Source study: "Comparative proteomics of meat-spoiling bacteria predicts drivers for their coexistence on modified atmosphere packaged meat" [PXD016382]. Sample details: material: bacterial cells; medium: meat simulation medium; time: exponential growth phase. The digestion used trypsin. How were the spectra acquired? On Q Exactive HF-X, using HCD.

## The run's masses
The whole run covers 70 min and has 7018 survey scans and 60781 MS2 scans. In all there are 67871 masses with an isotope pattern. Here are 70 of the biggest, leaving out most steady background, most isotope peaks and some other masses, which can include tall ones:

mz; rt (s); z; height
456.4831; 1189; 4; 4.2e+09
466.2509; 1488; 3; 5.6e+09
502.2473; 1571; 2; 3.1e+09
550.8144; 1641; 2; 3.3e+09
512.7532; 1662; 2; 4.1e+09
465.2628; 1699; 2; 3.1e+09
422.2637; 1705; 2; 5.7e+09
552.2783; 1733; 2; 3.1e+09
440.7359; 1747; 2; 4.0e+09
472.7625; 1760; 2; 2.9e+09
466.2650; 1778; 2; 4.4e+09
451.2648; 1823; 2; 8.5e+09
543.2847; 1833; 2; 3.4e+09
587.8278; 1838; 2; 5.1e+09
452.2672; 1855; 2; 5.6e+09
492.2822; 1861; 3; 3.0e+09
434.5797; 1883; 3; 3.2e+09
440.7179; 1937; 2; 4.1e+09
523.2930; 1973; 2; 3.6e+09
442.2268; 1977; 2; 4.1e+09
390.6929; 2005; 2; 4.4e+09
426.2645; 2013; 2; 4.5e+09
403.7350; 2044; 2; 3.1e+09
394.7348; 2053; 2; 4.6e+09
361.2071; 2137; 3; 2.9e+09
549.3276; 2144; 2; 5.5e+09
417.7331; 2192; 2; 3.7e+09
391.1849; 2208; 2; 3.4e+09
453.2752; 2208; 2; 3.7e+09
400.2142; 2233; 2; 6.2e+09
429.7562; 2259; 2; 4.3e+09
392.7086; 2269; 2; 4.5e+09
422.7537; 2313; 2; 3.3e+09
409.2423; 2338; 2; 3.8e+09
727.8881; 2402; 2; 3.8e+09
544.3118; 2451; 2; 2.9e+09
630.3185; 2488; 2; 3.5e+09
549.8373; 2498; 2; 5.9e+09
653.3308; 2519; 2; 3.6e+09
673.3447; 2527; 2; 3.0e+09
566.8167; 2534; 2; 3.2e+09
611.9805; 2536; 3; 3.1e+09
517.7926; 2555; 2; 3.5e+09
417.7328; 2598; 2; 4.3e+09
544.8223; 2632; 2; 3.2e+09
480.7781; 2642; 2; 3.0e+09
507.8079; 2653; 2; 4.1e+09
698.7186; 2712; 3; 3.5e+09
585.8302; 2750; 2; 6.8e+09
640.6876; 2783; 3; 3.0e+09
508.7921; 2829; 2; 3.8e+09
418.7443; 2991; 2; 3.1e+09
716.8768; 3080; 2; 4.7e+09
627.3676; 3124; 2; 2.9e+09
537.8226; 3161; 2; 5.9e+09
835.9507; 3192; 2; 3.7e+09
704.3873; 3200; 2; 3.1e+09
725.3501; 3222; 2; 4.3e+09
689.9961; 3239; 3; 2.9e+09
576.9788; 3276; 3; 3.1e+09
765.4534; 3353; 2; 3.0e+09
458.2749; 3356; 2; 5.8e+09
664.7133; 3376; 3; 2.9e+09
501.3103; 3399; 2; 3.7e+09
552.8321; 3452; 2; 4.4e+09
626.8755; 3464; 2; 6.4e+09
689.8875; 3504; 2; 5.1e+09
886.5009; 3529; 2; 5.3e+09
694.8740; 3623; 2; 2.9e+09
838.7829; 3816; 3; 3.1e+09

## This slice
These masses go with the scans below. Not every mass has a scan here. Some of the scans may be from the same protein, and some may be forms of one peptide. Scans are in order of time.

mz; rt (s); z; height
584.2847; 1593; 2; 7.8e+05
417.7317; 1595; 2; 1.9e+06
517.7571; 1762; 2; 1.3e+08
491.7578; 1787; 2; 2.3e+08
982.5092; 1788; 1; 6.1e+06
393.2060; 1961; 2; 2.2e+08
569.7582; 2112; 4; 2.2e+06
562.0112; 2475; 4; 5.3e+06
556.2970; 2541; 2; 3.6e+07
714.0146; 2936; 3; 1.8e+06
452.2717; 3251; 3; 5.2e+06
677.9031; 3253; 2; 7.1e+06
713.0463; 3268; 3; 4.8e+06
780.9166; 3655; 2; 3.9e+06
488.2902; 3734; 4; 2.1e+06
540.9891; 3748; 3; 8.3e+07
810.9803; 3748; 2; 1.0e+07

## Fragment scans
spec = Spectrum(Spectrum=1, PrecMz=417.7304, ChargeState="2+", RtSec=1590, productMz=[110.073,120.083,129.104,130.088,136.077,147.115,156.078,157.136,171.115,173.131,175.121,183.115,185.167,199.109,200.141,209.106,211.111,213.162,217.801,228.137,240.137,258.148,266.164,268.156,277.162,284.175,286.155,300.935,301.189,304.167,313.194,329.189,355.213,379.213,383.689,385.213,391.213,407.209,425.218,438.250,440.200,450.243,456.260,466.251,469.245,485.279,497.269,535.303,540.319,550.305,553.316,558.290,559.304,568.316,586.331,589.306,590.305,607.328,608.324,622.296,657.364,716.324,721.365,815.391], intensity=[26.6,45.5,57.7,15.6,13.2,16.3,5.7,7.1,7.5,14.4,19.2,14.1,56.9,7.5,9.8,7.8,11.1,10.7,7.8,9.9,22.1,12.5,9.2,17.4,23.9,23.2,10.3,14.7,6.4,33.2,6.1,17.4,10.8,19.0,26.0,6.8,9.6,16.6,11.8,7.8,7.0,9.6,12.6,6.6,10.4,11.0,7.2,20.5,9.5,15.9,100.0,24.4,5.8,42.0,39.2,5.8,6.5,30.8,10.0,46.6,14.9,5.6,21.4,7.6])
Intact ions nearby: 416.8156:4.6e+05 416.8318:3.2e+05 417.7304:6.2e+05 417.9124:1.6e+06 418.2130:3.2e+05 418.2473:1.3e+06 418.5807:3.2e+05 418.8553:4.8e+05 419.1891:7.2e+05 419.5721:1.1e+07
Call: IVGDVM[Oxidation]GK
Confidence: very high
Runners-up: n/a
Ion assignments:
147.115,y(1)
450.243,y(4)
622.296,y(6)
721.365,y(7)
213.162,b(2)
385.213,b(4)
129.104,y(1)-H2O
130.088,y(1)-NH3
657.364,y(7)-CH4SO
185.167,a(2)

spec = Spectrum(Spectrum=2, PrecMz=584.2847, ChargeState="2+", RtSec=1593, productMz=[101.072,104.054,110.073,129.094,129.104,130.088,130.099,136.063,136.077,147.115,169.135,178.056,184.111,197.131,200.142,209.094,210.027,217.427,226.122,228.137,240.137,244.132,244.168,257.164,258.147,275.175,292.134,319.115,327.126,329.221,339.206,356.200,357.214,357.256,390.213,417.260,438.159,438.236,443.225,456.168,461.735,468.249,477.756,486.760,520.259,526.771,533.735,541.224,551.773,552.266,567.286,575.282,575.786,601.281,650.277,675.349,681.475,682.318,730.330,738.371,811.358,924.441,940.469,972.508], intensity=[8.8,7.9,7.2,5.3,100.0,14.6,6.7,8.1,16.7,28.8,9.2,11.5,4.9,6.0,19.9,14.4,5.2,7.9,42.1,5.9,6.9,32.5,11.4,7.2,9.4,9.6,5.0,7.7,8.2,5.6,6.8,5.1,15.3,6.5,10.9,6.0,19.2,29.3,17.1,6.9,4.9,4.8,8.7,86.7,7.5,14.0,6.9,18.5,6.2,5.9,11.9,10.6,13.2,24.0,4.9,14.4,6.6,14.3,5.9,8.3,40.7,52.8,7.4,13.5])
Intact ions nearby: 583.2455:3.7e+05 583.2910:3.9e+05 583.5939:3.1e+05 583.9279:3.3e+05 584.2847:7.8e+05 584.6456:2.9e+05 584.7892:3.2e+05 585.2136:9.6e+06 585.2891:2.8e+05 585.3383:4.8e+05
Call: DKIEDEYQK
Confidence: high
Runners-up: n/a
Ion assignments:
147.115,y(1)
275.175,y(2)
438.236,y(3)
567.286,y(4)
682.318,y(5)
811.358,y(6)
924.441,y(7)
526.771,y(8)(2+)
244.132,b(2)
357.214,b(3)
601.281,b(5)
730.330,b(6)
129.104,y(1)-H2O
130.088,y(1)-NH3
257.164,y(2)-H2O
258.147,y(2)-NH3
226.122,b(2)-H2O
339.206,b(3)-H2O
468.249,b(4)-H2O
329.221,a(3)
575.282,parent-H2O(2+)
292.134,internal YQ
101.072,Imm-Q
136.077,Imm-Y
575.786,parent-H2O(2+)+i

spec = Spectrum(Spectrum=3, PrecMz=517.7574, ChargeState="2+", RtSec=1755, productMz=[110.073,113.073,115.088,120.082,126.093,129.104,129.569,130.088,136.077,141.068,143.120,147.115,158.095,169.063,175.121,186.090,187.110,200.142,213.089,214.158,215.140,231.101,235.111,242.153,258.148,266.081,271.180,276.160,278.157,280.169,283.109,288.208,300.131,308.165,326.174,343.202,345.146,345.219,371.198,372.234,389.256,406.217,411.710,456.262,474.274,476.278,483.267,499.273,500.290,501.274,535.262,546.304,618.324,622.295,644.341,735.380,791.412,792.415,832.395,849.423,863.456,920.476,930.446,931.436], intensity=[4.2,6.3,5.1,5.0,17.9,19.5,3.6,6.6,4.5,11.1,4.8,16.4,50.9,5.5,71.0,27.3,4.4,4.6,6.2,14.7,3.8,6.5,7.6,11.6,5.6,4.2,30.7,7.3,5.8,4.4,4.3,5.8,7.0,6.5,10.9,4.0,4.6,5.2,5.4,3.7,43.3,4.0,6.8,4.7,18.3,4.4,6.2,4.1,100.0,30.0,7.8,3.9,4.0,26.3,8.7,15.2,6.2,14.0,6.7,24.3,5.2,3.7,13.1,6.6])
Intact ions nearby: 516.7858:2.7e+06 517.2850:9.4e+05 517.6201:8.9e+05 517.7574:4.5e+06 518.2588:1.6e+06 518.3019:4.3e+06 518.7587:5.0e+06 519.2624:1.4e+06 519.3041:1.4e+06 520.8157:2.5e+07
Call: NANLSEQMK
Confidence: very high
Runners-up: n/a
Ion assignments:
147.115,y(1)
278.157,y(2)
406.217,y(3)
535.262,y(4)
622.295,y(5)
735.380,y(6)
849.423,y(7)
186.090,b(2)
300.131,b(3)
129.104,y(1)-H2O
130.088,y(1)-NH3
832.395,y(7)-NH3
169.063,b(2)-NH3
283.109,b(3)-NH3
158.095,a(2)
345.146,internal SEQ

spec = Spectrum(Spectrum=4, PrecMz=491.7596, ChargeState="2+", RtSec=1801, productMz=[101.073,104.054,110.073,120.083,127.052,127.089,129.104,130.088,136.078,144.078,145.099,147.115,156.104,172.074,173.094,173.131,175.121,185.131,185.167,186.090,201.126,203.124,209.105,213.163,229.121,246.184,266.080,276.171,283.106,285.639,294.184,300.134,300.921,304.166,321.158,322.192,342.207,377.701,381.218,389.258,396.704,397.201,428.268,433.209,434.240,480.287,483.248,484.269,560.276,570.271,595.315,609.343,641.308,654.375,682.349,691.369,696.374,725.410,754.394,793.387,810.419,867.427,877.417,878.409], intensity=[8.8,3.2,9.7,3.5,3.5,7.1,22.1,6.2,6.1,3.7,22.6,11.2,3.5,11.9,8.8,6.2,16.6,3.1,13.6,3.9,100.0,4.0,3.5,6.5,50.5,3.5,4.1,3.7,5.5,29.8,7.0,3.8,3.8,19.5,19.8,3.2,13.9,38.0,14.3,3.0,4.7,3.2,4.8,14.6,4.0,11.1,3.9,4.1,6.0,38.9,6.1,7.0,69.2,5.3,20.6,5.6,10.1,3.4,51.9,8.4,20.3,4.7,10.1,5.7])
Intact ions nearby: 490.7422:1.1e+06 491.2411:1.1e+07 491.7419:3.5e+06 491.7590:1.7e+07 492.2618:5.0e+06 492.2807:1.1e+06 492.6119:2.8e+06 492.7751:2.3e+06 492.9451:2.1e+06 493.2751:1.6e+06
Call: DILAHEER
Confidence: very high
Runners-up: n/a
Ion assignments:
175.121,y(1)
304.166,y(2)
433.209,y(3)
570.271,y(4)
285.639,y(4)(2+)
641.308,y(5)
321.158,y(5)(2+)
754.394,y(6)
377.701,y(6)(2+)
434.240,y(7)(2+)
229.121,b(2)
342.207,b(3)
201.126,a(2)
483.248,parent-NH3(2+)
185.131,internal LA
209.105,internal AH
322.192,internal LAH
110.073,Imm-H
Further peaks fit a co-eluting peptide: TANSGYLTR, charge 2, m/z 491.76; its peaks: b(2) 173.094, y(2) 276.171, y(3) 389.258, y(5) 609.343, y(6) 696.374, y(7) 810.419

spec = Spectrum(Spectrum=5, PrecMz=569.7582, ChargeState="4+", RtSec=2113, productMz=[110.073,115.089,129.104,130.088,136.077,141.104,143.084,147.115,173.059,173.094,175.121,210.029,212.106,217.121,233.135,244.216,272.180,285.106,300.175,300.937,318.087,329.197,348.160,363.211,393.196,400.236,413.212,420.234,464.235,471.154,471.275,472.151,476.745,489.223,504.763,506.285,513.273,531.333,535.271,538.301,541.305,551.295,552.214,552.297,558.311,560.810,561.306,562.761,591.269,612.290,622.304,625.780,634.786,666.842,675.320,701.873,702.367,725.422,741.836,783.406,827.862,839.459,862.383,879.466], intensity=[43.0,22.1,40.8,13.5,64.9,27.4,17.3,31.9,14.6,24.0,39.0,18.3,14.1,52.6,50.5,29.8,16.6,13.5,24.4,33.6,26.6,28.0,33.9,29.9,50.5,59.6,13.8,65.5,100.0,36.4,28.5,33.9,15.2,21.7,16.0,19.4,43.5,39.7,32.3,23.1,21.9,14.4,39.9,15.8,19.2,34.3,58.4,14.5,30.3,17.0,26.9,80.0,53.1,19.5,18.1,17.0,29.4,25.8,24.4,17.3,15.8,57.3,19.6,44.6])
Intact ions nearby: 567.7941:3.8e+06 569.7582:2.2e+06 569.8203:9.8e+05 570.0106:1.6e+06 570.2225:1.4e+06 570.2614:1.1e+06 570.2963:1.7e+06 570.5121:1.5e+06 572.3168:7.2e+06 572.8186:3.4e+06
Call: HM[Oxidation]LVDGHGNFGSVDGDSAAAM[Oxidation]R
Confidence: very high
Runners-up: n/a
Ion assignments:
175.121,y(1)
393.196,y(3)
464.235,y(4)
535.271,y(5)
622.304,y(6)
285.106,b(2)
612.290,b(5)
489.223,b(9)(2+)
562.761,b(10)(2+)
591.269,b(11)(2+)
634.786,b(12)(2+)
741.836,b(14)(2+)
827.862,b(16)(2+)
329.197,y(3)-CH4SO
400.236,y(4)-CH4SO
471.275,y(5)-CH4SO
558.311,y(6)-CH4SO
625.780,b(12)-H2O(2+)
675.320,b(13)-H2O(2+)
110.073,Imm-H

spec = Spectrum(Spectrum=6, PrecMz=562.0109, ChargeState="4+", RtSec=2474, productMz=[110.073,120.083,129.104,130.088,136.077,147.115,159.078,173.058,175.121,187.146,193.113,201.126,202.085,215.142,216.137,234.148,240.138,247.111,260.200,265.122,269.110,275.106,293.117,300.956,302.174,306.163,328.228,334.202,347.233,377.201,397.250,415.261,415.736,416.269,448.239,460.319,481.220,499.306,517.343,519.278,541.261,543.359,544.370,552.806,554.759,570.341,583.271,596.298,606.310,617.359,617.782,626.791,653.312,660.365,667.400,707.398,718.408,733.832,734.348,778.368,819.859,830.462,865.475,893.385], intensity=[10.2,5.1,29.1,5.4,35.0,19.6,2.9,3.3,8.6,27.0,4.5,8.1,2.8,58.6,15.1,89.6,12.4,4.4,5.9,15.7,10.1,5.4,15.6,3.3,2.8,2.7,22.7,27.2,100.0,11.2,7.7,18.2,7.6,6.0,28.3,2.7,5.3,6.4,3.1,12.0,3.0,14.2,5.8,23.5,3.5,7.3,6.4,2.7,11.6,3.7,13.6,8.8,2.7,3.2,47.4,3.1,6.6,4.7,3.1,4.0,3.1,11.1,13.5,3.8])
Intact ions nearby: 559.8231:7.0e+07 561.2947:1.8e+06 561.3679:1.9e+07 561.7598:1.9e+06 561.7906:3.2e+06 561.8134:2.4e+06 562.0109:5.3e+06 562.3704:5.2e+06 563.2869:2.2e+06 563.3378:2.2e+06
Call: HMLVDGHGNFGSVDGDSAAAMR as its M+1 isotope
Confidence: very high
Runners-up: n/a
Ion assignments:
175.121,y(1)
306.163,y(2)
377.201,y(3)
448.239,y(4)
519.278,y(5)
606.310,y(6)
778.368,y(8)
893.385,y(9)
269.110,b(2)
596.298,b(5)
653.312,b(6)
481.220,b(9)(2+)
554.759,b(10)(2+)
583.271,b(11)(2+)
626.791,b(12)(2+)
733.832,b(14)(2+)
819.859,b(16)(2+)
617.782,b(12)-H2O(2+)
110.073,Imm-H
120.083,Imm-F

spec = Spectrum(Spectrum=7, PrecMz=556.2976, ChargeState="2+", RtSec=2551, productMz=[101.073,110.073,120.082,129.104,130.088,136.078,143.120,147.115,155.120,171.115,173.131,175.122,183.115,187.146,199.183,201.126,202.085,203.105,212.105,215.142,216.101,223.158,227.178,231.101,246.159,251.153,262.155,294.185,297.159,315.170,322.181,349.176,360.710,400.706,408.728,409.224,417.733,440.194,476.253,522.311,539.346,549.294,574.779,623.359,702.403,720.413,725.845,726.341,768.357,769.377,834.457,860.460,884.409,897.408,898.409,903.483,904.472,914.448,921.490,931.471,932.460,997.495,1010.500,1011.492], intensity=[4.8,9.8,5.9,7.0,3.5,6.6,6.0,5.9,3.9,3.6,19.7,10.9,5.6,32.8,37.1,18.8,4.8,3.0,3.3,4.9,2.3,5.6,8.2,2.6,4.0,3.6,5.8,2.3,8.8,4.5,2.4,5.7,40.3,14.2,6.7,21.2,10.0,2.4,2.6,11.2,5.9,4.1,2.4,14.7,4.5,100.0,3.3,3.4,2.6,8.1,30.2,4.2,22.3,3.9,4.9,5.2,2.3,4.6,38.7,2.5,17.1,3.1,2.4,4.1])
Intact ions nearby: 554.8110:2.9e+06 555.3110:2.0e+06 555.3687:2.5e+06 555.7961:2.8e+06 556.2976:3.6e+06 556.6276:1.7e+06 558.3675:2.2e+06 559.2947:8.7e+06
Call: LIDGYSLSDK as its M+1 isotope
Confidence: high
Runners-up: n/a
Ion assignments:
147.115,y(1)
349.176,y(3)
549.294,y(5)
769.377,y(7)
884.409,y(8)
997.495,y(9)
227.178,b(2)
129.104,y(1)-H2O
130.088,y(1)-NH3
199.183,a(2)
136.078,Imm-Y

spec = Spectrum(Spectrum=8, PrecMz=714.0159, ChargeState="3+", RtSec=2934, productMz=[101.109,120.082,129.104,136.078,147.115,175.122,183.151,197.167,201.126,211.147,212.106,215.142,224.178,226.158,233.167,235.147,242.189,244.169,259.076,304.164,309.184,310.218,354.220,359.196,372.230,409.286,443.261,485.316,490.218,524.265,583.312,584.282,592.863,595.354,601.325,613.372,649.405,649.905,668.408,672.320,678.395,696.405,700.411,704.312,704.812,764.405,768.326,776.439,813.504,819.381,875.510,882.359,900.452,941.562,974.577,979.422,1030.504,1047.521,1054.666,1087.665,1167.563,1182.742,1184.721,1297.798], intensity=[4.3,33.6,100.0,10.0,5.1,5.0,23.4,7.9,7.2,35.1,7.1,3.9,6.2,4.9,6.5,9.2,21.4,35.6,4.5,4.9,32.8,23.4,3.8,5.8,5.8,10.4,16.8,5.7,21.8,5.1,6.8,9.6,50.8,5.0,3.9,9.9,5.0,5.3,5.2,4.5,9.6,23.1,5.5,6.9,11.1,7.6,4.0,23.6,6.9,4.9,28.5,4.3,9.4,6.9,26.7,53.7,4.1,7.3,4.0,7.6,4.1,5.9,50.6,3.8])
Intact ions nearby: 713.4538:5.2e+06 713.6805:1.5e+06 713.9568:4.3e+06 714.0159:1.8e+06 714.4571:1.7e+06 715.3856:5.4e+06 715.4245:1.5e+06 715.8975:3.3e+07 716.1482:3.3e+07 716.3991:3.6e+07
Call: DLNKDTVNFIPNYDGEER as its M+1 isotope
Confidence: high
Runners-up: n/a
Ion assignments:
175.122,y(1)
304.164,y(2)
768.326,y(6)
882.359,y(7)
979.422,y(8)
490.218,y(8)(2+)
900.452,b(8)
1047.521,b(9)
524.265,b(9)(2+)
1030.504,b(9)-NH3
201.126,a(2)
101.109,Imm-K
120.082,Imm-F
136.078,Imm-Y

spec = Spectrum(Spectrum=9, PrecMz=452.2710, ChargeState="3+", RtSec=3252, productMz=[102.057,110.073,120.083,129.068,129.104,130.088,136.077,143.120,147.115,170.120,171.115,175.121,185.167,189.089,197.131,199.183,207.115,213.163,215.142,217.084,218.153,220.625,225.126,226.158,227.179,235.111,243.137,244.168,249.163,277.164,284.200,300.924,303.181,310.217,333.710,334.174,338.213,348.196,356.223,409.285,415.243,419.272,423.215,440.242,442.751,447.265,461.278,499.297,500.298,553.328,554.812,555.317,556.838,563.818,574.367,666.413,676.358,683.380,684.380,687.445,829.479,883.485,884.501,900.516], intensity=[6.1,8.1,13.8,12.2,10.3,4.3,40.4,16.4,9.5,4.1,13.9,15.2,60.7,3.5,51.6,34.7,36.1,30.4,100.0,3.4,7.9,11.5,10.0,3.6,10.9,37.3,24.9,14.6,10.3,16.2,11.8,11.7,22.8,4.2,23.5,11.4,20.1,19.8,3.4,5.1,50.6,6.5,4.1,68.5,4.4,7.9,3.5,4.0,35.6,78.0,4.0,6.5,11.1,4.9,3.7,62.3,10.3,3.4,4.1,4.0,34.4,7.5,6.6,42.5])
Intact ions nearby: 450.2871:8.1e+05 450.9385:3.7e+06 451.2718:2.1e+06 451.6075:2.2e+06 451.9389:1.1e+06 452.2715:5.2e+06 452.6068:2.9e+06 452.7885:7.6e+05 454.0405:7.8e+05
Call: EILVAYLIHQR
Confidence: very high
Runners-up: n/a
Ion assignments:
175.121,y(1)
303.181,y(2)
440.242,y(3)
220.625,y(3)(2+)
553.328,y(4)
666.413,y(5)
333.710,y(5)(2+)
829.479,y(6)
415.243,y(6)(2+)
900.516,y(7)
500.298,y(8)(2+)
556.838,y(9)(2+)
243.137,b(2)
356.223,b(3)
423.215,y(3)-NH3
883.485,y(7)-NH3
225.126,b(2)-H2O
338.213,b(3)-H2O
102.057,a(1)
215.142,a(2)
143.120,internal VA-CO
171.115,internal VA
185.167,internal LV-CO
199.183,internal IL-CO
207.115,internal AY-CO
213.163,internal LV
227.179,internal IL
235.111,internal AY
284.200,internal LVA
348.196,internal AYL
447.265,internal LVAY
461.278,internal AYLI
110.073,Imm-H
136.077,Imm-Y

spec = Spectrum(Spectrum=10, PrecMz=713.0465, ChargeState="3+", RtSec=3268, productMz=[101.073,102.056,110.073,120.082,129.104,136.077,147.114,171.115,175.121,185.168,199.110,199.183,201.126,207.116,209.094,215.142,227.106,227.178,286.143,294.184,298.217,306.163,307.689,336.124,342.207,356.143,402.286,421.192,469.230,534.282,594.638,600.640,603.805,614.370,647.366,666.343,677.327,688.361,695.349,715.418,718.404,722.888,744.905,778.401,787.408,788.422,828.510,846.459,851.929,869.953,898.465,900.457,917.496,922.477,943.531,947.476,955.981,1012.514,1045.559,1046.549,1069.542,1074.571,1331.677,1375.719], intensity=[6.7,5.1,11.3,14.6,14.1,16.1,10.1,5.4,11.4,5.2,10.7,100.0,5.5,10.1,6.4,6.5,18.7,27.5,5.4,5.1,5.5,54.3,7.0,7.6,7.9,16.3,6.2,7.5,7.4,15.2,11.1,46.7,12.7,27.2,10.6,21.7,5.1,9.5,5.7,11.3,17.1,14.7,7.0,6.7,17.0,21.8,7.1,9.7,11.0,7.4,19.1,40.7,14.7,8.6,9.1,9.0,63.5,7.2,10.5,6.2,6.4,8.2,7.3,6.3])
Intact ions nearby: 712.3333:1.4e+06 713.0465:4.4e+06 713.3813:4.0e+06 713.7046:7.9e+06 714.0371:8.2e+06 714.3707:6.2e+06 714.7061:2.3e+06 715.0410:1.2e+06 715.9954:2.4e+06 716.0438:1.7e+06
Call: LIDGYSLSDKQAQAILDMR
Confidence: very high
Runners-up: n/a
Ion assignments:
175.121,y(1)
306.163,y(2)
421.192,y(3)
534.282,y(4)
647.366,y(5)
718.404,y(6)
846.459,y(7)
917.496,y(8)
1045.559,y(9)
1375.719,y(12)
688.361,y(12)(2+)
744.905,y(13)(2+)
788.422,y(14)(2+)
869.953,y(15)(2+)
898.465,y(16)(2+)
955.981,y(17)(2+)
1012.514,y(18)(2+)
227.178,b(2)
342.207,b(3)
199.183,a(2)
201.126,internal SL
286.143,internal IDG
298.217,internal AIL
336.124,internal DGY
101.073,Imm-Q
136.077,Imm-Y

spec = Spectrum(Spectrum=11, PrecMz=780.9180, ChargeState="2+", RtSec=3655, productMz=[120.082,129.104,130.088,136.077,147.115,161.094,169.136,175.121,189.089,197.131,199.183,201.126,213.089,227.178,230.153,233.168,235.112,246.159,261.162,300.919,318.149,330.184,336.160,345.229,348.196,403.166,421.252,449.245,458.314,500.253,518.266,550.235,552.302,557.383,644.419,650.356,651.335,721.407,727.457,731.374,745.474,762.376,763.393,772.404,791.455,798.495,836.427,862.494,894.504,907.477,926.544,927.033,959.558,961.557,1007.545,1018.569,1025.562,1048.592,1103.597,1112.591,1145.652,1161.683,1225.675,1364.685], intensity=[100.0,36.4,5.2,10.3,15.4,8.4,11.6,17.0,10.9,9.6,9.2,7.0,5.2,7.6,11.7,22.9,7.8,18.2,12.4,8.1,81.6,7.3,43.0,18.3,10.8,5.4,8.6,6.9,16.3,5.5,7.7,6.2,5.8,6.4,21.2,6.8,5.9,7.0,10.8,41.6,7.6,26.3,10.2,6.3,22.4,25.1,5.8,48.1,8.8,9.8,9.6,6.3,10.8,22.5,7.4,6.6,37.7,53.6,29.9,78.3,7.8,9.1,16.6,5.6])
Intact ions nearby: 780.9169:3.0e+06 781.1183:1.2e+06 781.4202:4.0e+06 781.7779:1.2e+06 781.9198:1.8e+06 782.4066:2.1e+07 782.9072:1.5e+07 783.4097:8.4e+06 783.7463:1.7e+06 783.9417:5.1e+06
Call: TSFLSYAM[Oxidation]SVIVAR
Confidence: very high
Runners-up: n/a
Ion assignments:
175.121,y(1)
246.159,y(2)
345.229,y(3)
458.314,y(4)
557.383,y(5)
644.419,y(6)
791.455,y(7)
862.494,y(8)
1025.562,y(9)
1112.591,y(10)
1225.675,y(11)
189.089,b(2)
336.160,b(3)
449.245,b(4)
727.457,y(7)-CH4SO
798.495,y(8)-CH4SO
961.557,y(9)-CH4SO
1007.545,y(9)-H2O
1048.592,y(10)-CH4SO
1161.683,y(11)-CH4SO
318.149,b(3)-H2O
518.266,b(5)-H2O
161.094,a(2)
421.252,a(4)
772.404,parent-NH3(2+)
201.126,internal LS
233.168,internal FL-CO
235.112,internal SF
261.162,internal FL
330.184,internal SFL-H2O
348.196,internal SFL
120.082,Imm-F
136.077,Imm-Y

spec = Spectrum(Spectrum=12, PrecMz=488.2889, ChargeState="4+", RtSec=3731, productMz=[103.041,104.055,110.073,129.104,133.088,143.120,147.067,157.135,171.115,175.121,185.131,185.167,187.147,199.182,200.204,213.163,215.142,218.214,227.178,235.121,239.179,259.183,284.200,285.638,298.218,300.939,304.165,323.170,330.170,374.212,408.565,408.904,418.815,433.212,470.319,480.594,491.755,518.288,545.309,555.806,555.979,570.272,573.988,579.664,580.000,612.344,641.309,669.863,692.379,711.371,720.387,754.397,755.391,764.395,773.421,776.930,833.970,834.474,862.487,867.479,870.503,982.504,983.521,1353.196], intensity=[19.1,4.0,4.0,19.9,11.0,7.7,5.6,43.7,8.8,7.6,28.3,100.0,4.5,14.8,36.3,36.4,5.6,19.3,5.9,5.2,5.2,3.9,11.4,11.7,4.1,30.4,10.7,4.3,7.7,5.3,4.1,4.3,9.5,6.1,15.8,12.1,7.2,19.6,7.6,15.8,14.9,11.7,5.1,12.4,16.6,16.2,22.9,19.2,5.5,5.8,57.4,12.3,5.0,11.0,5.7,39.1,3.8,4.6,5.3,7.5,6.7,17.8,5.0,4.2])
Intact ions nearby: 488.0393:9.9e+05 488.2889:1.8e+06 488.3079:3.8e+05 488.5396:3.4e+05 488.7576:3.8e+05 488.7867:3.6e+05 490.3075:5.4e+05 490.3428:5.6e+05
Call: LVALITDLKDILAHEER as its M+1 isotope
Confidence: very high
Runners-up: n/a
Ion assignments:
175.121,y(1)
304.165,y(2)
433.212,y(3)
570.272,y(4)
285.638,y(4)(2+)
641.309,y(5)
754.397,y(6)
867.479,y(7)
982.504,y(8)
491.755,y(8)(2+)
555.806,y(9)(2+)
612.344,y(10)(2+)
408.565,y(10)(3+)
669.863,y(11)(2+)
720.387,y(12)(2+)
480.594,y(12)(3+)
776.930,y(13)(2+)
518.288,y(13)(3+)
555.979,y(14)(3+)
579.664,y(15)(3+)
213.163,b(2)
284.200,b(3)
185.167,a(2)
143.120,internal VA-CO
157.135,internal AL-CO
171.115,internal VA
185.131,internal AL
187.147,internal IT-CO
199.182,internal LI-CO
215.142,internal IT
227.178,internal LI
298.218,internal ALI
330.170,internal ITD
110.073,Imm-H
580.000,y(15)(3+)+i

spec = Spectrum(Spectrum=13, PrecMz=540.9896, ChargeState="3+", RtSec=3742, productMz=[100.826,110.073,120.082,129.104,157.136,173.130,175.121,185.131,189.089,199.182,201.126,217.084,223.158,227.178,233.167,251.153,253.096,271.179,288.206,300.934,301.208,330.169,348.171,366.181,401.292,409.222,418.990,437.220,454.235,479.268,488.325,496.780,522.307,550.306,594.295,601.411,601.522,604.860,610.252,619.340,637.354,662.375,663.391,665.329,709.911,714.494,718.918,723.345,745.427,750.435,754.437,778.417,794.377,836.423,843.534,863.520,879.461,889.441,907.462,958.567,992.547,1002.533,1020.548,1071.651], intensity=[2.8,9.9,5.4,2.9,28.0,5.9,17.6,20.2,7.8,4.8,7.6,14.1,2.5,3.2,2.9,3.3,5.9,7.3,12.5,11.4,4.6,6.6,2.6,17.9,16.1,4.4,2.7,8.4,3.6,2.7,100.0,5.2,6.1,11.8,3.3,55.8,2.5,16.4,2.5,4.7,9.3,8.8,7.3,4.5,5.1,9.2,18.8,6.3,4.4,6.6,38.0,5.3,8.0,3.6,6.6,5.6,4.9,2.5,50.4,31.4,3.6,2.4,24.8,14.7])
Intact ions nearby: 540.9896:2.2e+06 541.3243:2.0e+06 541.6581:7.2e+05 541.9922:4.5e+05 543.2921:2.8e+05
Call: IALDHIDEIISIIR
Confidence: very high
Runners-up: n/a
Ion assignments:
175.121,y(1)
288.206,y(2)
401.292,y(3)
488.325,y(4)
601.411,y(5)
301.208,y(5)(2+)
714.494,y(6)
843.534,y(7)
958.567,y(8)
1071.651,y(9)
604.860,y(10)(2+)
662.375,y(11)(2+)
718.918,y(12)(2+)
754.437,y(13)(2+)
185.131,b(2)
550.306,b(5)
663.391,b(6)
778.417,b(7)
907.462,b(8)
454.235,b(8)(2+)
1020.548,b(9)
271.179,y(2)-NH3
709.911,y(12)-H2O(2+)
745.427,y(13)-H2O(2+)
1002.533,b(9)-H2O
157.136,a(2)
522.307,a(5)
992.547,a(9)
173.130,internal IS-CO
199.182,internal II-CO
201.126,internal IS
223.158,internal HI-CO
227.178,internal II
251.153,internal HI
253.096,internal DH
366.181,internal LDH
437.220,internal ALDH
479.268,internal LDHI
110.073,Imm-H

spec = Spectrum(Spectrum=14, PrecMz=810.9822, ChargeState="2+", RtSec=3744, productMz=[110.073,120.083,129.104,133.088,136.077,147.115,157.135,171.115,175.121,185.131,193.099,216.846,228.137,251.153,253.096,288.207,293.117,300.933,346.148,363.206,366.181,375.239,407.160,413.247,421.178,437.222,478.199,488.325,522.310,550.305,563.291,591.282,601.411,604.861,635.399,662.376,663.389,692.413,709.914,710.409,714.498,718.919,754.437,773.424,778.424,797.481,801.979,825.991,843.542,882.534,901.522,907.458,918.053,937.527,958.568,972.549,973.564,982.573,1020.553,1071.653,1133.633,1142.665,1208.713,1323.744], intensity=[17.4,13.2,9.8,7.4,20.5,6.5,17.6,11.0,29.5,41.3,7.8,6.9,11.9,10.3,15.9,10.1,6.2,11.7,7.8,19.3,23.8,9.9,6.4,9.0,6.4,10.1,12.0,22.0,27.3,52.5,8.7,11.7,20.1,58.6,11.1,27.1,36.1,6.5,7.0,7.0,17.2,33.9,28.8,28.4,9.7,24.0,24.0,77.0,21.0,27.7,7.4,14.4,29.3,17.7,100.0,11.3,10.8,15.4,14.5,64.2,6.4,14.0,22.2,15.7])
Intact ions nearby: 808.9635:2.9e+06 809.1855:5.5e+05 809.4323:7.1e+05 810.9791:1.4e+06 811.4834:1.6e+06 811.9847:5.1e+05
The same neutral mass as scan 13, at another charge and at about the same time. Recurring here: that scan's y(6), y(7), y(8), y(9), y(10)(2+), y(11)(2+), y(12)(2+) and y(13)(2+).
Call: IALDHIDEIISIIR
Confidence: very high
Runners-up: n/a
Ion assignments:
175.121,y(1)
288.207,y(2)
488.325,y(4)
601.411,y(5)
714.498,y(6)
843.542,y(7)
958.568,y(8)
1071.653,y(9)
1208.713,y(10)
604.861,y(10)(2+)
1323.744,y(11)
662.376,y(11)(2+)
718.919,y(12)(2+)
754.437,y(13)(2+)
185.131,b(2)
413.247,b(4)
550.305,b(5)
663.389,b(6)
778.424,b(7)
907.458,b(8)
1020.553,b(9)
1133.633,b(10)
709.914,y(12)-H2O(2+)
710.409,y(12)-NH3(2+)
157.135,a(2)
522.310,a(5)
635.399,a(6)
801.979,parent-H2O(2+)
251.153,internal HI
253.096,internal DH
366.181,internal LDH
437.222,internal ALDH
110.073,Imm-H

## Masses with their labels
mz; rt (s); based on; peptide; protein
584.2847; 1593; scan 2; DKIEDEYQK; gyrA
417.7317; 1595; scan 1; IVGDVM[Oxidation]GK; gyrA
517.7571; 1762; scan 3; NANLSEQMK; gyrA
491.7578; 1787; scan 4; DILAHEER; gyrA
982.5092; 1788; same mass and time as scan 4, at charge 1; DILAHEER; gyrA
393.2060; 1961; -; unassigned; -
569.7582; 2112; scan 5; HM[Oxidation]LVDGHGNFGSVDGDSAAAM[Oxidation]R; gyrA
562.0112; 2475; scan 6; HMLVDGHGNFGSVDGDSAAAMR as its M+1 isotope; gyrA
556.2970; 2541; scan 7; LIDGYSLSDK as its M+1 isotope; gyrA
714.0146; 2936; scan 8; DLNKDTVNFIPNYDGEER as its M+1 isotope; gyrA
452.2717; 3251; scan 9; EILVAYLIHQR; gyrA
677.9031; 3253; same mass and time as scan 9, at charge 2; EILVAYLIHQR; gyrA
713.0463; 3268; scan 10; LIDGYSLSDKQAQAILDMR; gyrA
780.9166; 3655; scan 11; TSFLSYAM[Oxidation]SVIVAR; gyrA
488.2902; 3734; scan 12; LVALITDLKDILAHEER as its M+1 isotope; gyrA
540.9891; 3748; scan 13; IALDHIDEIISIIR; gyrA
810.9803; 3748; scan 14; IALDHIDEIISIIR; gyrA

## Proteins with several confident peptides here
- Scans 1, 2, 3, 4, 5, 6, 7, 8, 9, 10, 11, 12, 13 and 14: 12 peptides of DNA gyrase subunit A (gyrA, A0AB35FYR5). These scans cover residues 11-33, 70-77, 101-122, 138-155, 349-359, 385-398, 410-428 and 438-463 of its 851 residues.